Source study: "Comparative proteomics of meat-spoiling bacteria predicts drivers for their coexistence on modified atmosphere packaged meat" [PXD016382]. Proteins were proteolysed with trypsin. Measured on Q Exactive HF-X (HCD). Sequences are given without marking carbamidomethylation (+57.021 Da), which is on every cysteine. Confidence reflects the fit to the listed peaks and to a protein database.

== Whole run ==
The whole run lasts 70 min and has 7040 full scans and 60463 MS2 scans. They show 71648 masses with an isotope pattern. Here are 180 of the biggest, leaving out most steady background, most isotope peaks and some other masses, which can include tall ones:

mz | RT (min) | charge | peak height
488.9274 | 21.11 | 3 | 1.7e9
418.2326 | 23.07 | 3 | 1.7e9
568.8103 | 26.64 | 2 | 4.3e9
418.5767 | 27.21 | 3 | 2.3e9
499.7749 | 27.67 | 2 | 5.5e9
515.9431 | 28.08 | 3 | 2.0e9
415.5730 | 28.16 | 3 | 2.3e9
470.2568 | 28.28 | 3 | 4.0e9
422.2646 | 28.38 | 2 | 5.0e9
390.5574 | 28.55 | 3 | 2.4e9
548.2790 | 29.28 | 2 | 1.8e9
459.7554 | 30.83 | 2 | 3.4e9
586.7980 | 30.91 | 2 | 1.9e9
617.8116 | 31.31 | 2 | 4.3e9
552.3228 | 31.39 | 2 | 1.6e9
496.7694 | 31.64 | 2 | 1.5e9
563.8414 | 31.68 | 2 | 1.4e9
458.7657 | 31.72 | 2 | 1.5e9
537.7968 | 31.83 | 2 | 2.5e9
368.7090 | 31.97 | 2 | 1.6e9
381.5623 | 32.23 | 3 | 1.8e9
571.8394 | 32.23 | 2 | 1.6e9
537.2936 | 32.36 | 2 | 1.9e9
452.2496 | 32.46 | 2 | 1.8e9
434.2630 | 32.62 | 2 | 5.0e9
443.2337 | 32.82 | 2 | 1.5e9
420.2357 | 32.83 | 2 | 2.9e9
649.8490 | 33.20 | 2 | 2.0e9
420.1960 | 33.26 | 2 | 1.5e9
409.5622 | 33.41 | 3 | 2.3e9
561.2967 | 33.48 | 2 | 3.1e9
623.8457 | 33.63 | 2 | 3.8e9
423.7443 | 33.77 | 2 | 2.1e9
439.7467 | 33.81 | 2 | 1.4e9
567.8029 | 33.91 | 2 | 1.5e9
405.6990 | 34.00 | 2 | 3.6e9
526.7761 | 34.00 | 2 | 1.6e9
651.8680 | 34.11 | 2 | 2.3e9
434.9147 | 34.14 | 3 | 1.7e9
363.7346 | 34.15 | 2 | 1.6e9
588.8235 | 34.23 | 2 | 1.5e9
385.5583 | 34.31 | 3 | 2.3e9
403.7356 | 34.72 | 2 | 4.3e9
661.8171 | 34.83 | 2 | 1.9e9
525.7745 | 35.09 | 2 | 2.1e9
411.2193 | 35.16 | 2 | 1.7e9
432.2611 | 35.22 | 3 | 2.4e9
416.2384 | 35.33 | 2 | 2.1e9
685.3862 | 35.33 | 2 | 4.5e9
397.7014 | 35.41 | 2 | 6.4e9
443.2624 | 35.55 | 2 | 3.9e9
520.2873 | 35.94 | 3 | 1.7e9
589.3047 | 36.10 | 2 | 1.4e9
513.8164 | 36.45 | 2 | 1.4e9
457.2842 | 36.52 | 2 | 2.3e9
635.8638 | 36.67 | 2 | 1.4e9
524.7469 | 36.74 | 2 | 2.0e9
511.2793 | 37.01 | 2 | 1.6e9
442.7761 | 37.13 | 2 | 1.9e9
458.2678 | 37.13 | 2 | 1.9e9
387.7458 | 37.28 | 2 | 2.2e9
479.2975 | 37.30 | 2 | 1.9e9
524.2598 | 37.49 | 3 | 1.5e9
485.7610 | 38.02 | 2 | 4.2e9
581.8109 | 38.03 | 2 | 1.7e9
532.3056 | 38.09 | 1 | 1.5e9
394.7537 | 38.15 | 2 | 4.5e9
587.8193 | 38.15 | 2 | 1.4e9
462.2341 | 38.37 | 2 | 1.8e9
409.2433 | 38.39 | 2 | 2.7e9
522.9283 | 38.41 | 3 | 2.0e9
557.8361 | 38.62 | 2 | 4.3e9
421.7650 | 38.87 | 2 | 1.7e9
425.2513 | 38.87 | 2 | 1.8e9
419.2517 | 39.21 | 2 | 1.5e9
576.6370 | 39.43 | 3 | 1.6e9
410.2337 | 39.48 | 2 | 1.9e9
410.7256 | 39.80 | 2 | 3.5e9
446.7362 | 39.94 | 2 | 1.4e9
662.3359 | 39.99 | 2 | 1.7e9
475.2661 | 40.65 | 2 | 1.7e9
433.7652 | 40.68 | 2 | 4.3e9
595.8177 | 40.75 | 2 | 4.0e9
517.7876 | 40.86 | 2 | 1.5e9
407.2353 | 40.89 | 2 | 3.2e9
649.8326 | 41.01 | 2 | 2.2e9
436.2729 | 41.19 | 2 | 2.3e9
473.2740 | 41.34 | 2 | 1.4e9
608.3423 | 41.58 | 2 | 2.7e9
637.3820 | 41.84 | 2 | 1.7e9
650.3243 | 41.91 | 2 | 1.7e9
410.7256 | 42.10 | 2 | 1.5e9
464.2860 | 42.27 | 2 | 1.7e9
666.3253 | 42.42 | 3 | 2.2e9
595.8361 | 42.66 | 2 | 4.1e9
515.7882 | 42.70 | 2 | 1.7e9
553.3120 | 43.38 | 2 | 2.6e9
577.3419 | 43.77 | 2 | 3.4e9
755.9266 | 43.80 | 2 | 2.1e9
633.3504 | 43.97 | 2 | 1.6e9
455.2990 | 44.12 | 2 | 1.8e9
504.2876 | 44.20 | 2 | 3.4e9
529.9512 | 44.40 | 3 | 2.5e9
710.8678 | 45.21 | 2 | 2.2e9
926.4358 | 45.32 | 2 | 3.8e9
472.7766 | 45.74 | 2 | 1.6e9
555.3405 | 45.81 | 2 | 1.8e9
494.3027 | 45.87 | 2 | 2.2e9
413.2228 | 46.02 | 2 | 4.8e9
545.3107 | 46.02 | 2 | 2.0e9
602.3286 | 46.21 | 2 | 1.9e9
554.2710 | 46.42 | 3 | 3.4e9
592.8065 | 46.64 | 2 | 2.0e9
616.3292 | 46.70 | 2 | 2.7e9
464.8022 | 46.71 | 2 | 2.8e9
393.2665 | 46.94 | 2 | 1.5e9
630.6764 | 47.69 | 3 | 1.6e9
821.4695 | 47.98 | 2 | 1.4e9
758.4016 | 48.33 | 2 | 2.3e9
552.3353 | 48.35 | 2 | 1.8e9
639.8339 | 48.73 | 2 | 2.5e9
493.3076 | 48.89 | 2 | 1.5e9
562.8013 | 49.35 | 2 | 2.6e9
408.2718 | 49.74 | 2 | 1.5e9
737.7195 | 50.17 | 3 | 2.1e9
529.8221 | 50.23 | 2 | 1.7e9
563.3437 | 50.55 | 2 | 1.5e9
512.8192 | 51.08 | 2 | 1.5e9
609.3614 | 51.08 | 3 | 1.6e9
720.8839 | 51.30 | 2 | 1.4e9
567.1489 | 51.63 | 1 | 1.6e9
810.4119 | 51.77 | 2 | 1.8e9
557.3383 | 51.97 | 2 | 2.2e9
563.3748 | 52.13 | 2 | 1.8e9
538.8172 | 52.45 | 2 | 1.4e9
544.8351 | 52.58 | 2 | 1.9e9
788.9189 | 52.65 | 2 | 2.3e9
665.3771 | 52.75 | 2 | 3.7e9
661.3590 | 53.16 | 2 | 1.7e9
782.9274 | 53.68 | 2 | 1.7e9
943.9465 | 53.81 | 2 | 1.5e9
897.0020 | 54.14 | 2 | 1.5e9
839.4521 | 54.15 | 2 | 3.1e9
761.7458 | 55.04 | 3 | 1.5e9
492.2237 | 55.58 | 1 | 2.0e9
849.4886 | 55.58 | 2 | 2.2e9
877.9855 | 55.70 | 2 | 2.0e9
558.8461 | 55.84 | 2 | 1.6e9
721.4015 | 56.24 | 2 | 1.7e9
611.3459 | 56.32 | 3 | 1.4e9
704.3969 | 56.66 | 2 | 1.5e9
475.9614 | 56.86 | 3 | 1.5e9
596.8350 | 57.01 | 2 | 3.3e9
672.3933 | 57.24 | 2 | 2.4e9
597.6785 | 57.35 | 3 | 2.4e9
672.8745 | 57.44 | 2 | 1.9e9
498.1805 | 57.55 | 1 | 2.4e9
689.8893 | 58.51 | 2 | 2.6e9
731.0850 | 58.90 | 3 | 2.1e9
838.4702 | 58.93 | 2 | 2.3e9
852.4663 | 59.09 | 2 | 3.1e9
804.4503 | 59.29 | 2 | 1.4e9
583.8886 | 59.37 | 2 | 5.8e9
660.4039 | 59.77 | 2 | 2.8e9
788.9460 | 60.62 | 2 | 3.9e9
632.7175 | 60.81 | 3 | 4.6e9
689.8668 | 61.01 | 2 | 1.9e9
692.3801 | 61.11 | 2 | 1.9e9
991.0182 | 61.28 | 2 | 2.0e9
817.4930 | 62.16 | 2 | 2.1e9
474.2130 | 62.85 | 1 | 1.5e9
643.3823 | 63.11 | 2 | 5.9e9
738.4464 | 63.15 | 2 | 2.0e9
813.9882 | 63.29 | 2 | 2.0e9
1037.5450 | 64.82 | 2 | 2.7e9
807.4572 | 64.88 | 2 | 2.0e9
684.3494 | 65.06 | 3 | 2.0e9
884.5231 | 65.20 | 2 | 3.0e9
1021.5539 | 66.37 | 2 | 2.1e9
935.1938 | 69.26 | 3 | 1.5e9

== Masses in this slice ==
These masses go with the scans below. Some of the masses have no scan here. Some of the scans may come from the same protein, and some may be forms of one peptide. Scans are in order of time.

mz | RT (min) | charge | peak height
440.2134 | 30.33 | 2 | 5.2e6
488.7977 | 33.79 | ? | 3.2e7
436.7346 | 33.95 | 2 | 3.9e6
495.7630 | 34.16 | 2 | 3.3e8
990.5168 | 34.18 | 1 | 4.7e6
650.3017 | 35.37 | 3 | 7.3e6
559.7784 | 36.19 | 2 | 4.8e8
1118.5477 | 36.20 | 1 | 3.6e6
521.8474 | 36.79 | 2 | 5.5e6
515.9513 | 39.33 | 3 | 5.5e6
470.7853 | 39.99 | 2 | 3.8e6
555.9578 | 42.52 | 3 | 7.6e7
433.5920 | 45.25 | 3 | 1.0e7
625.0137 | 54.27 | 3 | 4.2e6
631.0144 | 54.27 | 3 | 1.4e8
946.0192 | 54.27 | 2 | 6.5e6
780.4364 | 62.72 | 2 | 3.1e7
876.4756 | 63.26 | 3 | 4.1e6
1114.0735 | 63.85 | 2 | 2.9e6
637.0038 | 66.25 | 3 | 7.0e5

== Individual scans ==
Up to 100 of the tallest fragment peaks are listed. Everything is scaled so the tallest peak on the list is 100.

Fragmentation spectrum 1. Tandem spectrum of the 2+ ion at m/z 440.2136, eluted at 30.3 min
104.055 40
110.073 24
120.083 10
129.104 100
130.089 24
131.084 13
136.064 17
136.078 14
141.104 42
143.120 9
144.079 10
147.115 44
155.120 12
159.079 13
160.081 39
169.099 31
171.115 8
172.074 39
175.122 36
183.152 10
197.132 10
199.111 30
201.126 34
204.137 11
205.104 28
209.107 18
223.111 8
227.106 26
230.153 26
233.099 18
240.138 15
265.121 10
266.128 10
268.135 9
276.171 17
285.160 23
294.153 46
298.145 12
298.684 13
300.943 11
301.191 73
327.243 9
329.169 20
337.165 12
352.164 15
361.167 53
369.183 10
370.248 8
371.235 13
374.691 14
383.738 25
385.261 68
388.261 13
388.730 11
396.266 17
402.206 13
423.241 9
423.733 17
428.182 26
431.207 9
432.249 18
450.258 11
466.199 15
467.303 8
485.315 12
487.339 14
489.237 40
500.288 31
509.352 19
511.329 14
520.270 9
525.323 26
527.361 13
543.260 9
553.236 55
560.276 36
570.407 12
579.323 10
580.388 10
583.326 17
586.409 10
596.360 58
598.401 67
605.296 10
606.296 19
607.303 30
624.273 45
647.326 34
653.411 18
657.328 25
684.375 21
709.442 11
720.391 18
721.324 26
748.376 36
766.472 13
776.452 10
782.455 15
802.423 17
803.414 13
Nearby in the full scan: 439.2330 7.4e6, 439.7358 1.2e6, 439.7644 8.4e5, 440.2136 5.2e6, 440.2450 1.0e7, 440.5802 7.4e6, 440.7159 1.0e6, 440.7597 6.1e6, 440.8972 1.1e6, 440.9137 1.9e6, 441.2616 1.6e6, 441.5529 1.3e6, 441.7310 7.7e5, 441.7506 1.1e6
Ions assigned: 175.122 y1 +R, 385.261 y3 +PI, 500.288 y4 +D, 647.326 y5 +M(ox), 748.376 y6 +T, 374.691 y6(2+), 233.099 b2 +MT, 583.326 y5-64, 684.375 y6-64, 205.104 a2, 431.207 precursor-18(2+), 104.055 M immonium
Peptide candidates:
  MTM(ox)DPIR - 90%
Likely interfering peptide: KVVISAPASGDM(ox)K [z=3] - 147.115 y1, 294.153 y2, 327.243 b3, 527.361 b5, 553.236 y5, 598.401 b6, 624.273 y6, 721.324 y7

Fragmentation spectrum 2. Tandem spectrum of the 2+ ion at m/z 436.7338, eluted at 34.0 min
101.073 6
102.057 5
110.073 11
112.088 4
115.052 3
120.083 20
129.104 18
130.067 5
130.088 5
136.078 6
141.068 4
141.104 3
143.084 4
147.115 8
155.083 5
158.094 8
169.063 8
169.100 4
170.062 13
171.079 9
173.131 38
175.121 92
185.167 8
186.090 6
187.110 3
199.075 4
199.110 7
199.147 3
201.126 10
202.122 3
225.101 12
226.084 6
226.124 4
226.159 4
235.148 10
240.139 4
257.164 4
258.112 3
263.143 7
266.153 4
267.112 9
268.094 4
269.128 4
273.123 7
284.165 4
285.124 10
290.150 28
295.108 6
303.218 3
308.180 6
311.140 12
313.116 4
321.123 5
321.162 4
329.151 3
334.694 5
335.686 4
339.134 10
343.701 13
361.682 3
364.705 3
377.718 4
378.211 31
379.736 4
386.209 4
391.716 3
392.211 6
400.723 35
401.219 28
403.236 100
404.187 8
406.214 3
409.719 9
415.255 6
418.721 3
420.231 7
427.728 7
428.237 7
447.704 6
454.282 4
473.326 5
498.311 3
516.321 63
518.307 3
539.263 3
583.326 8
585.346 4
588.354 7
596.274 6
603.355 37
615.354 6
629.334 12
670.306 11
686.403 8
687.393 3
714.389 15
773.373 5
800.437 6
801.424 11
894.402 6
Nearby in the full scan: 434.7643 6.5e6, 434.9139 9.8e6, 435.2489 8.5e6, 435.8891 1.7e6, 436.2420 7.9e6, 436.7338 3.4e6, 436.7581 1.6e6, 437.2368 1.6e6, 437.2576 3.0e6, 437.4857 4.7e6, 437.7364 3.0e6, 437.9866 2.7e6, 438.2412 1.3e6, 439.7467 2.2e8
Ions assigned: 175.121 y1 +R, 290.150 y2 +D, 403.236 y3 +L, 516.321 y4 +I, 603.355 y5 +S, 801.424 y7 +N(-nh3)T, 401.219 y7(2+), 169.063 b2 +AN(-nh3), 158.094 y1-17, 273.123 y2-17, 386.209 y3-17, 498.311 y4-18, 585.346 y5-18, 343.701 y6-18(2+), 392.211 y7-18(2+), 339.134 b4-18, 141.068 a2, 427.728 precursor-18(2+), 112.088 R-17 immonium
Peptide candidates:
  AN(-nh3)TSILDR - 70%
  none of these - 30%

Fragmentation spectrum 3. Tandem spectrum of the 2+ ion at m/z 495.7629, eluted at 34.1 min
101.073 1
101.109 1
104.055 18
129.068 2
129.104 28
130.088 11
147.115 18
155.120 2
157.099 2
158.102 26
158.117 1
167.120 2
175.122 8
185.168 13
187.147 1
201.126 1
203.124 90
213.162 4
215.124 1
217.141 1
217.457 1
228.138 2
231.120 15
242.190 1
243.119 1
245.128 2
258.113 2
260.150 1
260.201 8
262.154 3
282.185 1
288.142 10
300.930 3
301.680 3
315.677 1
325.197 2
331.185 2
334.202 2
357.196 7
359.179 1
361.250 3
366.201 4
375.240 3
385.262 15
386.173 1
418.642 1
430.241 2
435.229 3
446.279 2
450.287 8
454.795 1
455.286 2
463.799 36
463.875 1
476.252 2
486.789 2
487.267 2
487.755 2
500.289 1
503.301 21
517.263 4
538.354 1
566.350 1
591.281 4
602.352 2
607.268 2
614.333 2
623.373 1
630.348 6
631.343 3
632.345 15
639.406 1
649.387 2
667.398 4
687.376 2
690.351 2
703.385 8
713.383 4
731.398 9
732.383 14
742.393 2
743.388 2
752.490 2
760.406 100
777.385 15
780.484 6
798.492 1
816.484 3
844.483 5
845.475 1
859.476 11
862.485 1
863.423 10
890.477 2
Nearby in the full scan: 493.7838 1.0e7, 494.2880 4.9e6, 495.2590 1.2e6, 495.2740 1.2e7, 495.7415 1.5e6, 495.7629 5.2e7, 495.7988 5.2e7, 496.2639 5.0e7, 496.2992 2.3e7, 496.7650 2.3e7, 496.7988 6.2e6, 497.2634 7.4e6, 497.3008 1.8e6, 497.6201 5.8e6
Ions assigned: 175.122 y1 +R, 262.154 y2 +S, 375.240 y3 +L, 446.279 y4 +A, 503.301 y5 +G, 632.345 y6 +E, 703.385 y7 +A, 760.406 y8 +G, 859.476 y9 +V, 430.241 y9(2+), 231.120 b2 +MV, 288.142 b3 +G, 359.179 b4 +A, 245.128 y2-17, 614.333 y6-18, 742.393 y8-18, 203.124 a2, 260.150 a3, 331.185 a4, 101.073 internal GA-28, 129.068 internal GA, 129.104 internal VG-28, 157.099 internal VG, 201.126 internal LS, 228.138 internal VGA, 258.113 internal GAE, 104.055 M immonium
Peptide candidates:
  MVGAEGALSR - 99%
Likely interfering peptide: VLSVDTAER [z=2] - 213.162 b2, 476.252 y4, 591.281 y5, 690.351 y6, 777.385 y7

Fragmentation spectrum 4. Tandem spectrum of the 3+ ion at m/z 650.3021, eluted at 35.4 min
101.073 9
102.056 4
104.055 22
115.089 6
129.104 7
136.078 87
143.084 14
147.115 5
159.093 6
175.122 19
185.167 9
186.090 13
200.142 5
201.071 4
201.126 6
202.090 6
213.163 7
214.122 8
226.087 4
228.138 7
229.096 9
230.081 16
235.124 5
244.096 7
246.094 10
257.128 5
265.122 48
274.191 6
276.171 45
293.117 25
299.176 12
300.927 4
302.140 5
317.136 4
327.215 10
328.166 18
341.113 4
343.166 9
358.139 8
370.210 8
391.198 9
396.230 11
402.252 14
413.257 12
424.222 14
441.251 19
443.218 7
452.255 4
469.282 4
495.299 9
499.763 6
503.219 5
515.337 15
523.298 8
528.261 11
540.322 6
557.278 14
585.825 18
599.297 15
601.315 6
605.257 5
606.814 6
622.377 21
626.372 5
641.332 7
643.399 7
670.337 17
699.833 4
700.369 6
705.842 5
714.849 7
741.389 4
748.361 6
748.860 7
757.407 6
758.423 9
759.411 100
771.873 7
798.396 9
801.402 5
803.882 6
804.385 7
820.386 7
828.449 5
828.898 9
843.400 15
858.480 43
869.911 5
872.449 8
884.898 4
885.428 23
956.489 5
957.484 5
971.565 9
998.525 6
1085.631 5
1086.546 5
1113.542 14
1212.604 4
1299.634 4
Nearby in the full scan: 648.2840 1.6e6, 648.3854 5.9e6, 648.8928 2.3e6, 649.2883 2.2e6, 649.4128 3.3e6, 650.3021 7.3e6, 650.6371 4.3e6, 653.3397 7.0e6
Ions assigned: 175.122 y1 +R, 276.171 y2 +T, 391.198 y3 +D, 528.261 y4 +H, 599.297 y5 +A, 670.337 y6 +A, 798.396 y7 +Q, 885.428 y8 +S, 443.218 y8(2+), 998.525 y9 +L, 499.763 y9(2+), 1113.542 y10 +D, 557.278 y10(2+), 1212.604 y11 +V, 606.814 y11(2+), 1299.634 y12 +S, 714.849 y13(2+) +E, 771.873 y14(2+) +N, 828.898 y15(2+) +N, 293.117 b2 +YE, 705.842 y13-18(2+), 820.386 y15-17(2+), 884.898 y16-17(2+), 265.122 a2, 302.140 internal SVD, 358.139 internal ENN, 101.073 Q immonium, 102.056 E immonium, 136.078 Y immonium
Peptide candidates:
  YENNESVDLSQAAHDTR - 99%

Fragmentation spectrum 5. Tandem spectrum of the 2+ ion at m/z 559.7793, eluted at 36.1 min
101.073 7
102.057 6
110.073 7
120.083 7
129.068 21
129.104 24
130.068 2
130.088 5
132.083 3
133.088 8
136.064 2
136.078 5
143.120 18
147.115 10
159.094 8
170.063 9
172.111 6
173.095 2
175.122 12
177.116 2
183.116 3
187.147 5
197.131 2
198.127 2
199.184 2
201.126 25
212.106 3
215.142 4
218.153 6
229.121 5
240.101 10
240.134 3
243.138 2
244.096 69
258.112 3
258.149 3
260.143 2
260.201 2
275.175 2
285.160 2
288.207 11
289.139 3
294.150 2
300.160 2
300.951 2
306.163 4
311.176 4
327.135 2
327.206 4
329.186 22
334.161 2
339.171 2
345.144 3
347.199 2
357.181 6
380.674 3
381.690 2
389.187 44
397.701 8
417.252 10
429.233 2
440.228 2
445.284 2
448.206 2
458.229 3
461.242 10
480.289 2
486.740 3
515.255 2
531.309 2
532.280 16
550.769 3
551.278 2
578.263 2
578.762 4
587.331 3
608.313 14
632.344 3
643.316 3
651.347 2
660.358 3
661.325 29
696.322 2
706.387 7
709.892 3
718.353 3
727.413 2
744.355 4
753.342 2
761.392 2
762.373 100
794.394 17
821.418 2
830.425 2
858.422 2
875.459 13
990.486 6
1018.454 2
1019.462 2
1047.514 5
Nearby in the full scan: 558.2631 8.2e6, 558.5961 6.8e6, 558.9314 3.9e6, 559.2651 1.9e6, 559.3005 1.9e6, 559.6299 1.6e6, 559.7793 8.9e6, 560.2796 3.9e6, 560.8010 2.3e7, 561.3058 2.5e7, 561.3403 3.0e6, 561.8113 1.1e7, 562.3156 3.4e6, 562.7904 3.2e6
Ions assigned: 175.122 y1 +R, 288.207 y2 +L, 417.252 y3 +E, 532.280 y4 +D, 661.325 y5 +E, 762.373 y6 +T, 381.690 y6(2+), 875.459 y7 +I, 990.486 y8 +D, 1047.514 y9 +G, 129.068 b2 +AG, 244.096 b3 +D, 357.181 b4 +I, 458.229 b5 +T, 515.255 y4-17, 643.316 y5-18, 486.740 y8-18(2+), 339.171 b4-18, 101.073 a2, 329.186 a4, 550.769 precursor-18(2+), 187.147 internal IT-28, 197.131 internal IT-18, 201.126 internal DI-28, 215.142 internal IT, 229.121 internal DI, 243.138 internal EL, 102.057 E immonium
Peptide candidates:
  AGDITEDELR - 99%

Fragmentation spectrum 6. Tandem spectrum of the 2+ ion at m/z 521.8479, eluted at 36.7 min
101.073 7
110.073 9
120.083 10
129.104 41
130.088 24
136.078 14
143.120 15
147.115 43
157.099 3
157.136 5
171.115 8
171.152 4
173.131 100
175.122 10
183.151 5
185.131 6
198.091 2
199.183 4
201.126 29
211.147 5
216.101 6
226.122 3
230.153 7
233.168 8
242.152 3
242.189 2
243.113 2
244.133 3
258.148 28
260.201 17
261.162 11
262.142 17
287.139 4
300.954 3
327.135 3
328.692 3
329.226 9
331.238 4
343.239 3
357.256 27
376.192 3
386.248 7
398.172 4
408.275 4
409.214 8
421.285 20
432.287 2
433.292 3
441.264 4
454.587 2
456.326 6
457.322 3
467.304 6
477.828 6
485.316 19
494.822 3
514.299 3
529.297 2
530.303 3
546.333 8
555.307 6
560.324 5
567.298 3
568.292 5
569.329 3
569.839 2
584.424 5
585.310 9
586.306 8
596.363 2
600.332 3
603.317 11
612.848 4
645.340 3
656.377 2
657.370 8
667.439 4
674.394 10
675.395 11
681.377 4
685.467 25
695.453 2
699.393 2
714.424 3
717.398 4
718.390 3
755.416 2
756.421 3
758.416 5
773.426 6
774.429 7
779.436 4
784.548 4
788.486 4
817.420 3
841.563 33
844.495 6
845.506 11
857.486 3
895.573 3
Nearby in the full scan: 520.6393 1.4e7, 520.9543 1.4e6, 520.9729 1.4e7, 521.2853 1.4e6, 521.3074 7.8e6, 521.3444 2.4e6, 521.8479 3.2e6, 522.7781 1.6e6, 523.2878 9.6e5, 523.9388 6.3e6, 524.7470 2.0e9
Ions assigned: 147.115 y1 +K, 260.201 y2 +I, 357.256 y3 +P, 456.326 y4 +V, 584.424 y5 +K, 685.467 y6 +T, 343.239 y6(2+), 841.563 y8 +GV, 421.285 y8(2+), 477.828 y9(2+) +L, 201.126 b2 +SL, 258.148 b3 +G, 895.573 b9, 129.104 y1-18, 130.088 y1-17, 242.189 y2-18, 173.131 a2, 230.153 a3, 143.120 internal LG-28, 157.099 internal GV, 171.115 internal LG, 183.151 internal PI-28, 211.147 internal PI, 386.248 internal GVTK
Peptide candidates:
  SLGVTKVPIK as its M+1 isotope - 99%

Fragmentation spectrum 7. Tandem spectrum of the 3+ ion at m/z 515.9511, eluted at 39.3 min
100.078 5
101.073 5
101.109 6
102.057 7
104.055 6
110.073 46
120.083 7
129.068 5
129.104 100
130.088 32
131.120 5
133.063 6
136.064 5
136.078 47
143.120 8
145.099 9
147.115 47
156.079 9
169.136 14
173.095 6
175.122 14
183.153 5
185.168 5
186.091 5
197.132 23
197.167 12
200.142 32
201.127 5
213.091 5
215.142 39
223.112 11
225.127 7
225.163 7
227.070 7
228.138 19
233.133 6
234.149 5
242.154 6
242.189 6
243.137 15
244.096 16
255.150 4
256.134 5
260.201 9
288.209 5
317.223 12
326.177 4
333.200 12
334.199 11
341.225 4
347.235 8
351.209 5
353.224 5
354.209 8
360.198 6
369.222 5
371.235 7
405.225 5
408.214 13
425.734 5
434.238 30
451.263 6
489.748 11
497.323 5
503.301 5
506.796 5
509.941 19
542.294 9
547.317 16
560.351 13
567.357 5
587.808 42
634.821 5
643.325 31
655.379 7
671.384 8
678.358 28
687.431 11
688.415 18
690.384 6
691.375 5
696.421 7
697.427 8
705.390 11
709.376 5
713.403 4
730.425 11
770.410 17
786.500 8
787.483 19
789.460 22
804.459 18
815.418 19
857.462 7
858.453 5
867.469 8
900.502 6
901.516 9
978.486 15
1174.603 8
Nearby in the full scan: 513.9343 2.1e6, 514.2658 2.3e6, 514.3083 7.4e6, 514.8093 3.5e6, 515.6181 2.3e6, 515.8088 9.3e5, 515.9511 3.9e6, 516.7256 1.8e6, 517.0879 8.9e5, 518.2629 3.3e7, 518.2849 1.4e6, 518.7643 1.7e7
Ions assigned: 147.115 y1 +K, 260.201 y2 +L, 317.223 y3 +G, 547.317 y5 +TE, 678.358 y6 +M, 815.418 y7 +H, 408.214 y7(2+), 978.486 y8 +Y, 489.748 y8(2+), 1174.603 y10 +PV, 587.808 y10(2+), 242.189 b2 +KL, 371.235 b3 +E, 567.357 b5 +PV, 730.425 b6 +Y, 643.325 b11(2+), 129.104 y1-18, 130.088 y1-17, 225.163 b2-17, 353.224 b3-18, 354.209 b3-17, 451.263 b4-17, 713.403 b6-17, 425.734 b7-17(2+), 101.109 a1, 509.941 precursor-17(3+), 169.136 internal PV-28, 197.132 internal PV, 215.142 internal LE-28, 225.127 internal LE-18, 243.137 internal LE, 326.177 internal EPV, 360.198 internal PVY, 102.057 E immonium, 104.055 M immonium, 110.073 H immonium, 136.078 Y immonium
Peptide candidates:
  KLEPVYHMTEGLK as its M+1 isotope - 99%

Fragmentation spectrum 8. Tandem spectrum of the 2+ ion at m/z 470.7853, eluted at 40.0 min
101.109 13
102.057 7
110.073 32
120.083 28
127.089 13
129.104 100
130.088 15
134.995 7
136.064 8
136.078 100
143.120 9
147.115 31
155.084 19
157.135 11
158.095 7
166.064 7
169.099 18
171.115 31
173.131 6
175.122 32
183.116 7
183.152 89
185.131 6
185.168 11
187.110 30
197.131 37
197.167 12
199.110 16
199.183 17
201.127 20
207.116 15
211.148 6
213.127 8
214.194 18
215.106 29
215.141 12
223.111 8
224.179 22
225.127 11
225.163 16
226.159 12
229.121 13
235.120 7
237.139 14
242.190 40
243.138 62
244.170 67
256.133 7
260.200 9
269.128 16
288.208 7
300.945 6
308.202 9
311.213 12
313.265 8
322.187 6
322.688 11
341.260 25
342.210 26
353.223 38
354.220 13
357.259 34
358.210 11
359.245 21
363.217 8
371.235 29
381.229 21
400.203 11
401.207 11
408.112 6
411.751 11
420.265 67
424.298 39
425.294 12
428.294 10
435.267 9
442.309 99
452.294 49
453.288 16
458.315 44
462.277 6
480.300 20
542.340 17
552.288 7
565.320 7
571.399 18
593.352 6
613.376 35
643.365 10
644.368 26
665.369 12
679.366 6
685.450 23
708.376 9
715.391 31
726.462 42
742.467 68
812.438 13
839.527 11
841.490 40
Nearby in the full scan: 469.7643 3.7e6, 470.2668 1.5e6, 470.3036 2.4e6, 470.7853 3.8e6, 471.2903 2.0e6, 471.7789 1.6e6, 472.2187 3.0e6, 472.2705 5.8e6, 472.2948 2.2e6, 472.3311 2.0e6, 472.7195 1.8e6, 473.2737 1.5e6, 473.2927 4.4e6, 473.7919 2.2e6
Ions assigned: 147.115 y1 +K, 260.200 y2 +I, 357.259 y3 +P, 428.294 y4 +A, 542.340 y5 +N, 613.376 y6 +A, 726.462 y7 +L, 841.490 y8 +D, 215.106 b2 +VD, 129.104 y1-18, 130.088 y1-17, 242.190 y2-18, 187.110 a2, 101.109 K immonium
Peptide candidates:
  VDLANAPIK - 90%

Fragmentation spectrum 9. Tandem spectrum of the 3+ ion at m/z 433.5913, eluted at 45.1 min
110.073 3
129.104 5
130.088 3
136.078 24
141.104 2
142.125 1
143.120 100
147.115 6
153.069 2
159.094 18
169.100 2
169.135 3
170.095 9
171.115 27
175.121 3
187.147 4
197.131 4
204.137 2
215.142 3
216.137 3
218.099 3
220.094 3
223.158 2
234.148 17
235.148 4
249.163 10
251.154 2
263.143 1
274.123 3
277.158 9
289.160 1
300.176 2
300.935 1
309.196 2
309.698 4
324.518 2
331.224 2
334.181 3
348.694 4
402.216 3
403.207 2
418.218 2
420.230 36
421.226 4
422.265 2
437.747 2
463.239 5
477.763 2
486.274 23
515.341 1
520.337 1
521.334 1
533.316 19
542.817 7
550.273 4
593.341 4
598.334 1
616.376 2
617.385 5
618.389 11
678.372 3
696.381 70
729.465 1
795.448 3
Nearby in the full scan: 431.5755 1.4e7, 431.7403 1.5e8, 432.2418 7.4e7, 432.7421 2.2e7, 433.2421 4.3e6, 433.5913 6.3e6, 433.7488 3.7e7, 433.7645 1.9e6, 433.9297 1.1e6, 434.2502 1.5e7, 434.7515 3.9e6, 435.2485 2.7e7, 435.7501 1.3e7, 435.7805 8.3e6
Ions assigned: 175.121 y1 +R, 331.224 y2 +R, 437.747 y7(2+), 486.274 y8(2+) +P, 324.518 y8(3+), 542.817 y9(2+) +I, 593.341 y10(2+) +T, 215.142 b2 +LT, 477.763 y8-17(2+), 197.131 b2-18, 187.147 a2
Peptide candidates:
  LTIPALTEERR - 90%
Likely interfering peptide: AVYLWSK [z=2] - 147.115 y1, 171.115 b2, 234.148 y2, 334.181 b3, 420.230 y3, 533.316 y4, 696.381 y5, 795.448 y6

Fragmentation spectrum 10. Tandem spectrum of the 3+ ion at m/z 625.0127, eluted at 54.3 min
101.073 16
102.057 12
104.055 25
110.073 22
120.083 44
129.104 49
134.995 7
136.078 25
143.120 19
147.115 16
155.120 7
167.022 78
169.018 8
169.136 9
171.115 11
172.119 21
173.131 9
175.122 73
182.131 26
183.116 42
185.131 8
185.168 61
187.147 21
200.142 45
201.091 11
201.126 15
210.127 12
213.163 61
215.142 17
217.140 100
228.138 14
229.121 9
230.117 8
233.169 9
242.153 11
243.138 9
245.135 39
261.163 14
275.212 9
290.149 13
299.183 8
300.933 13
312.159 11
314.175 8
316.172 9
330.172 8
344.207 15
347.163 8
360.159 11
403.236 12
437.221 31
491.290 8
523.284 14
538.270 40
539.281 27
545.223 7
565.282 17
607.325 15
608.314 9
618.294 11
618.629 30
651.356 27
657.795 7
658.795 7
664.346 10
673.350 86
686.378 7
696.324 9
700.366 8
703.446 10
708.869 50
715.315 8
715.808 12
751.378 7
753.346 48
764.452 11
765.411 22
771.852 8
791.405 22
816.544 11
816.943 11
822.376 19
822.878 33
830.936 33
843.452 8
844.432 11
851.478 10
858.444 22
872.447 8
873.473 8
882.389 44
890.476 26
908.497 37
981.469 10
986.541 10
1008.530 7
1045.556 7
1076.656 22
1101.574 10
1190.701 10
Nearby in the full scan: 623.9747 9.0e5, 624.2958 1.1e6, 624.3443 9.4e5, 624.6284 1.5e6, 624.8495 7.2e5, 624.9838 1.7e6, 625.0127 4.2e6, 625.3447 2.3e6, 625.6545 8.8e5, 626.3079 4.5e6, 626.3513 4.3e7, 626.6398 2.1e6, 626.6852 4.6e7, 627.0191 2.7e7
Ions assigned: 175.122 y1 +R, 403.236 y3 +VE, 700.366 y6 +LSD(-h2o), 858.444 y8 +GT, 986.541 y9 +K, 1101.574 y10 +D, 673.350 y12(2+) +PF, 708.869 y13(2+) +A, 765.411 y14(2+) +I, 830.936 y15(2+) +M, 213.163 b2 +VL, 344.207 b3 +M, 664.346 y12-18(2+), 185.168 a2, 316.172 internal MIA, 360.159 internal PFD, 102.057 E immonium, 104.055 M immonium, 120.083 F immonium
Peptide candidates:
  VLMIAPFDKGTLSD(-h2o)VER - 40%
  VLMIAPFDKGTLS(-h2o)DVER - 35%
  VLMIAPFDKGT(-h2o)LSDVER - 10%

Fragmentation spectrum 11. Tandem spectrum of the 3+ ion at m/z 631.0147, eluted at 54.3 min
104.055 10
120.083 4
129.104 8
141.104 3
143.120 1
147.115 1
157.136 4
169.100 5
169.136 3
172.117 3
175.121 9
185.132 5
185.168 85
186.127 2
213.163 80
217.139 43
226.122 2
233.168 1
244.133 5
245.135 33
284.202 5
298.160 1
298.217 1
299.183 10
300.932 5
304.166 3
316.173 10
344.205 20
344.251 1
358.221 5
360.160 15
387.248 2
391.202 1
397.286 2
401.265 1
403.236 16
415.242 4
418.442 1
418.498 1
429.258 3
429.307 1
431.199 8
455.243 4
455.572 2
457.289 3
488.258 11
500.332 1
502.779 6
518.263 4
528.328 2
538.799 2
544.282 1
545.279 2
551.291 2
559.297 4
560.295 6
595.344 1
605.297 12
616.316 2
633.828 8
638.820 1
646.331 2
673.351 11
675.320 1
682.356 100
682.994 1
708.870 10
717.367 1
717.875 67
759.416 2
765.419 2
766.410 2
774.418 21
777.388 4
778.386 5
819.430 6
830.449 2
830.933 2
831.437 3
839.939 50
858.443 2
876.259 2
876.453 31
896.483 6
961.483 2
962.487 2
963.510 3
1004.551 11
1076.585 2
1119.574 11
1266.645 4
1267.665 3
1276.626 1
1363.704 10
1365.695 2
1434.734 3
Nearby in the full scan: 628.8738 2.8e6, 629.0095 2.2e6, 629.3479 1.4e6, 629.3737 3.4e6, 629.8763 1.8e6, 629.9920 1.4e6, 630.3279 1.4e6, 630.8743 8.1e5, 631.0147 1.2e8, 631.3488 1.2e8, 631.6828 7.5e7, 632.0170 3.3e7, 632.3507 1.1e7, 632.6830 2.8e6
Ions assigned: 175.121 y1 +R, 304.166 y2 +E, 403.236 y3 +V, 518.263 y4 +D, 605.297 y5 +S, 819.430 y7 +TL, 876.453 y8 +G, 1004.551 y9 +K, 502.779 y9(2+), 1119.574 y10 +D, 560.295 y10(2+), 1266.645 y11 +F, 633.828 y11(2+), 1363.704 y12 +P, 682.356 y12(2+), 1434.734 y13 +A, 717.875 y13(2+), 774.418 y14(2+) +I, 839.939 y15(2+) +M, 896.483 y16(2+) +L, 213.163 b2 +VL, 344.205 b3 +M, 457.289 b4 +I, 528.328 b5 +A, 858.443 y8-18, 551.291 y10-18(2+), 673.351 y12-18(2+), 708.870 y13-18(2+), 765.419 y14-18(2+), 830.933 y15-18(2+), 185.168 a2, 500.332 a5, 141.104 internal AP-28, 157.136 internal IA-28, 169.100 internal AP, 185.132 internal IA, 186.127 internal KG, 217.139 internal LM-28, 244.133 internal DK, 245.135 internal LM, 316.173 internal MIA, 358.221 internal LMI, 360.160 internal PFD, 391.202 internal FDK, 429.258 internal LMIA, 431.199 internal APFD, 488.258 internal PFDK, 545.279 internal PFDKG, 646.331 internal PFDKGT, 104.055 M immonium, 120.083 F immonium, 831.437 y15-18(2+) 13C
Peptide candidates:
  VLMIAPFDKGTLSDVER - 99%

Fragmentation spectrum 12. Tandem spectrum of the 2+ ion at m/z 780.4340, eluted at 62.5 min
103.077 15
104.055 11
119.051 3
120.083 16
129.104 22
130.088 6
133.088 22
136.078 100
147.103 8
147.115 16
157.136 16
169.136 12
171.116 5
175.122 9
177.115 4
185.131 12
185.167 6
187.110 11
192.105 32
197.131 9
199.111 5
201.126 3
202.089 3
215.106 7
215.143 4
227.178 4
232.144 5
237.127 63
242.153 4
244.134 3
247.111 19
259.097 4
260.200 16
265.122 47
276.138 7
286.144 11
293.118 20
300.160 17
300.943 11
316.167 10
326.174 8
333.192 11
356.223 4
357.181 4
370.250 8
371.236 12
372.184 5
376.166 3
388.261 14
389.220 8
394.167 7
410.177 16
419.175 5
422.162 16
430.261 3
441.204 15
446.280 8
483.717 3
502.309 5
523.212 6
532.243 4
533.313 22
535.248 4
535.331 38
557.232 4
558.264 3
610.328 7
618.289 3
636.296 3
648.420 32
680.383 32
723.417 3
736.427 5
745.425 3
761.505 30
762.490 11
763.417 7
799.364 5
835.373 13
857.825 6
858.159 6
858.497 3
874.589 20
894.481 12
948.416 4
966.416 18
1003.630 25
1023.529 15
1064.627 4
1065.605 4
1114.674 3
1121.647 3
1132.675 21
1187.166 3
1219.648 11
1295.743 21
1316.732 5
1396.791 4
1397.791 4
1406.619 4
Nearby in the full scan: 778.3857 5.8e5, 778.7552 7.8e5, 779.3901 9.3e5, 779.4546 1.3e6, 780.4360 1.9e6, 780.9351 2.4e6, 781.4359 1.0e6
Ions assigned: 147.115 y1 +K, 260.200 y2 +L, 388.261 y3 +Q, 535.331 y4 +F, 648.420 y5 +L, 761.505 y6 +L, 874.589 y7 +L, 1003.630 y8 +E, 1132.675 y9 +E, 1295.743 y10 +Y, 1396.791 y11 +T, 265.122 b2 +YT, 557.232 b4 +YE, 799.364 b6 +EL, 129.104 y1-18, 130.088 y1-17, 370.250 y3-18, 371.236 y3-17, 1114.674 y9-18, 247.111 b2-18, 410.177 b3-18, 237.127 a2, 227.178 internal LL, 242.153 internal QL, 259.097 internal EE, 276.138 internal FQ, 293.118 internal YE, 356.223 internal ELL, 372.184 internal EEL, 394.167 internal TYE, 422.162 internal YEE, 502.309 internal LLFQ, 523.212 internal TYEE, 535.248 internal YEEL, 120.083 F immonium, 136.078 Y immonium, 1397.791 y11 13C
Peptide candidates:
  YTYEELLLFQLK - 99%

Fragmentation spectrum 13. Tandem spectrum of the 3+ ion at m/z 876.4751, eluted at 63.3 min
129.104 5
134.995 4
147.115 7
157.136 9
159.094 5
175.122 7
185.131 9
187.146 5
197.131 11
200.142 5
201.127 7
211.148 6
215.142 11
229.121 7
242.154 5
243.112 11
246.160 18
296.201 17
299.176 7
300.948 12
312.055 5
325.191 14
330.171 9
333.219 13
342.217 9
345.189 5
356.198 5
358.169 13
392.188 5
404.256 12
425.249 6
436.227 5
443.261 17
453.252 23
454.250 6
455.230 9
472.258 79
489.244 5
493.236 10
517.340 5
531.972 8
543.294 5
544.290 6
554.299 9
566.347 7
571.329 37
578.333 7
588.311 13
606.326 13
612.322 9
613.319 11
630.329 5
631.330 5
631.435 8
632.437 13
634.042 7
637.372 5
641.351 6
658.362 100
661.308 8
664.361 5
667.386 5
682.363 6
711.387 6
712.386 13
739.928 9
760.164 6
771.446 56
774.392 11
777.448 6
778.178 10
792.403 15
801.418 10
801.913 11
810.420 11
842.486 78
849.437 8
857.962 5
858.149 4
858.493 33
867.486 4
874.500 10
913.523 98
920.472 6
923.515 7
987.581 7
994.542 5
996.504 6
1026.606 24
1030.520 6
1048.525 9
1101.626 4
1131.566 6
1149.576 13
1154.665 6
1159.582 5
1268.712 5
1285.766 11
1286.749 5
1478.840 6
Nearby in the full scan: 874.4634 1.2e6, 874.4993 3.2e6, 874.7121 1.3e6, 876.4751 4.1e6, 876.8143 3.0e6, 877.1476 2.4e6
Ions assigned: 175.122 y1 +R, 246.160 y2 +A, 472.258 y4 +PE, 571.329 y5 +V, 658.362 y6 +S, 771.446 y7 +I, 842.486 y8 +A, 913.523 y9 +A, 1026.606 y10 +L, 1154.665 y11 +Q, 1268.712 y12 +N, 1478.840 y14 +PL, 739.928 y14(2+), 215.142 b2 +IT, 443.261 b4 +VE, 606.326 b5 +Y, 792.403 b6 +W, 920.472 b8 +GA, 1048.525 b9 +Q, 1149.576 b10 +T, 454.250 y4-18, 455.230 y4-17, 554.299 y5-17, 197.131 b2-18, 296.201 b3-18, 425.249 b4-18, 588.311 b5-18, 774.392 b6-18, 1030.520 b9-18, 1131.566 b10-18, 187.146 a2, 157.136 internal LA-28, 185.131 internal LA, 201.127 internal TV, 211.148 internal PL, 229.121 internal VE, 242.154 internal QL, 243.112 internal NQ, 325.191 internal PLN, 330.171 internal TVE, 356.198 internal LNQ, 392.188 internal VEY, 453.252 internal PLNQ, 493.236 internal TVEY, 637.372 internal PLNQLA, 159.094 W immonium
Peptide candidates:
  ITVEYWGAQTPLNQLAAISVPEAR - 99%

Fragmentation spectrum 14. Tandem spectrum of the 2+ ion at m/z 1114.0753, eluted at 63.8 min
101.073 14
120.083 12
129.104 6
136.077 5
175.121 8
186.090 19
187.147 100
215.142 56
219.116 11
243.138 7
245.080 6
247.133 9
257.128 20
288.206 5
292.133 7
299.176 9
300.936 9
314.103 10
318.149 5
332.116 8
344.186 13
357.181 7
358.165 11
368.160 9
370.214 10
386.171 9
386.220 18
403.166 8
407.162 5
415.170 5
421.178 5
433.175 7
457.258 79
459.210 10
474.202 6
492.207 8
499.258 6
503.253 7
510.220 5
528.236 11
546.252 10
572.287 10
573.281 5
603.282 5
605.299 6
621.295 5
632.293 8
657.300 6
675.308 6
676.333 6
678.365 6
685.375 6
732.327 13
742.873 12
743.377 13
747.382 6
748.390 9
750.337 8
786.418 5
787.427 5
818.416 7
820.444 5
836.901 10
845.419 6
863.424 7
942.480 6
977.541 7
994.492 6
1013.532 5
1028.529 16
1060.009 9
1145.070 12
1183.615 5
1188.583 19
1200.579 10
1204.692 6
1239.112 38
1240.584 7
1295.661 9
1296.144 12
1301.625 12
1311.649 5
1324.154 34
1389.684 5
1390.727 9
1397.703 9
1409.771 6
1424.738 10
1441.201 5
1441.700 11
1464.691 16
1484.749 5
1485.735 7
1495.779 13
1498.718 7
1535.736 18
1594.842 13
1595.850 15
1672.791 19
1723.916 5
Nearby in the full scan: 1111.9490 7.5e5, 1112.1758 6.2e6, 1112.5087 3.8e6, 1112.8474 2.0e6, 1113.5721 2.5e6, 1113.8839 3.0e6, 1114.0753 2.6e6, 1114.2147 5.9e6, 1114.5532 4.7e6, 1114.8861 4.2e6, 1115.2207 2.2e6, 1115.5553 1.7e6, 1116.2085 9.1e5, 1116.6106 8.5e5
Ions assigned: 247.133 y2 +LD, 503.253 y5 +AGQ, 632.293 y6 +E, 421.178 b3 +EYQ, 605.299 b5 +AL, 676.333 b6 +A, 747.382 b7 +A, 818.416 b8 +A, 1311.649 b12, 1424.738 b13 +L, 1495.779 b14 +A, 748.390 b14(2+), 1594.842 b15 +V, 357.181 y3-18, 358.165 y3-17, 1390.727 y13-18, 403.166 b3-18, 474.202 b4-18, 1028.529 b10-18, 101.073 Q immonium, 136.077 Y immonium, 1595.850 b15 13C
Peptide candidates:
  EYQALAAAVEHQLAVEAGQLD as its M+1 isotope - 90%

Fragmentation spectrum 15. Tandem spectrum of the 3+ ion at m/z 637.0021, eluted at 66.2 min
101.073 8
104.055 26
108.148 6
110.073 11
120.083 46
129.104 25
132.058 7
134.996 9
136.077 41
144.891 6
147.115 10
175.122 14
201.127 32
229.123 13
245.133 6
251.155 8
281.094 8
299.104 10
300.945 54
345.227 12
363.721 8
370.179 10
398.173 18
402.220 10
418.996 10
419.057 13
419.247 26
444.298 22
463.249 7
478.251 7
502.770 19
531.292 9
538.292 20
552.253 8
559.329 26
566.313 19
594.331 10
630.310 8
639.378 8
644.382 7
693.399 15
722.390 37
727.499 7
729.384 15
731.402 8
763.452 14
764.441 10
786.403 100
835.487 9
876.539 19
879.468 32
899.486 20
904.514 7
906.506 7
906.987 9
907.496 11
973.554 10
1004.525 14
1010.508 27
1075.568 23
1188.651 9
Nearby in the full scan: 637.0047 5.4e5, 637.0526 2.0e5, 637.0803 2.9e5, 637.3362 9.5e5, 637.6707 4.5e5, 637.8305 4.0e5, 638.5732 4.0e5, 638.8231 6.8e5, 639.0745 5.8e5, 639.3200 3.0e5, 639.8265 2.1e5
Ions assigned: 175.122 y1 +R, 419.247 y3 +PF, 566.313 y4 +F, 729.384 y5 +Y, 786.403 y6 +G, 899.486 y7 +L, 251.155 b2 +LH, 594.331 b5 +IET, 693.399 b6 +V, 764.441 b7 +A, 879.468 b8 +D, 1010.508 b9 +M, 402.220 y3-17, 201.127 internal TV, 245.133 internal ML, 104.055 M immonium, 110.073 H immonium, 120.083 F immonium, 136.077 Y immonium
Peptide candidates:
  LHIETVADMLGYFPFR - 99%

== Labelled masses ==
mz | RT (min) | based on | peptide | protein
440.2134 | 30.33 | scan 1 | MTM(ox)DPIR | rplI
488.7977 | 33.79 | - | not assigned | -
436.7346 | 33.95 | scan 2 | AN(-nh3)TSILDR (uncertain) | frr, if the peptide is right
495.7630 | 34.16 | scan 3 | MVGAEGALSR | frr
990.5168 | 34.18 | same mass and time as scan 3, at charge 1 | MVGAEGALSR | frr
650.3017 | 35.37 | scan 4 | YENNESVDLSQAAHDTR | recG
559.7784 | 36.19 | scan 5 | AGDITEDELR | frr
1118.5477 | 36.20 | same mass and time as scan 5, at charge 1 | AGDITEDELR | frr
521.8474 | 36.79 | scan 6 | SLGVTKVPIK as its M+1 isotope | rplI
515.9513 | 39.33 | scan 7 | KLEPVYHMTEGLK as its M+1 isotope | recG
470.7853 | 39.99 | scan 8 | VDLANAPIK | recG
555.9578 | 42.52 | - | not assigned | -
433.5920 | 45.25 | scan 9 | LTIPALTEERR | frr
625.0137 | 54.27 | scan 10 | VLMIAPFDKGTLSD(-h2o)VER (site uncertain) | frr
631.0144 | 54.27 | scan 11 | VLMIAPFDKGTLSDVER | frr
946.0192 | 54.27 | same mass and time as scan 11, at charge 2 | VLMIAPFDKGTLSDVER | frr
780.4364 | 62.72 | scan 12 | YTYEELLLFQLK | recG
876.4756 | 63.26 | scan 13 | ITVEYWGAQTPLNQLAAISVPEAR | frr
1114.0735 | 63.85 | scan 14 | EYQALAAAVEHQLAVEAGQLD as its M+1 isotope | recG
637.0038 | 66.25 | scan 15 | LHIETVADMLGYFPFR | recG

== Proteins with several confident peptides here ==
- Scans 1 and 6: 2 peptides of Large ribosomal subunit protein bL9 (rplI, A0A1D2L124). These scans cover residues 115-131 of its 148 residues.
- Scans 3, 5, 9, 10, 11 and 13: 5 peptides of Ribosome-recycling factor (frr, A0A1D2L3J1). These scans cover residues 13-22, 40-80, 100-110 and 145-154 of its 185 residues. Scan 2 may belong here too.
- Scans 4, 7, 8, 12, 14 and 15: 6 peptides of ATP-dependent DNA helicase RecG (recG, A0A2X0SE01). These scans cover residues 3-11, 27-59, 145-157, 216-227 and 666-686 of its 686 residues.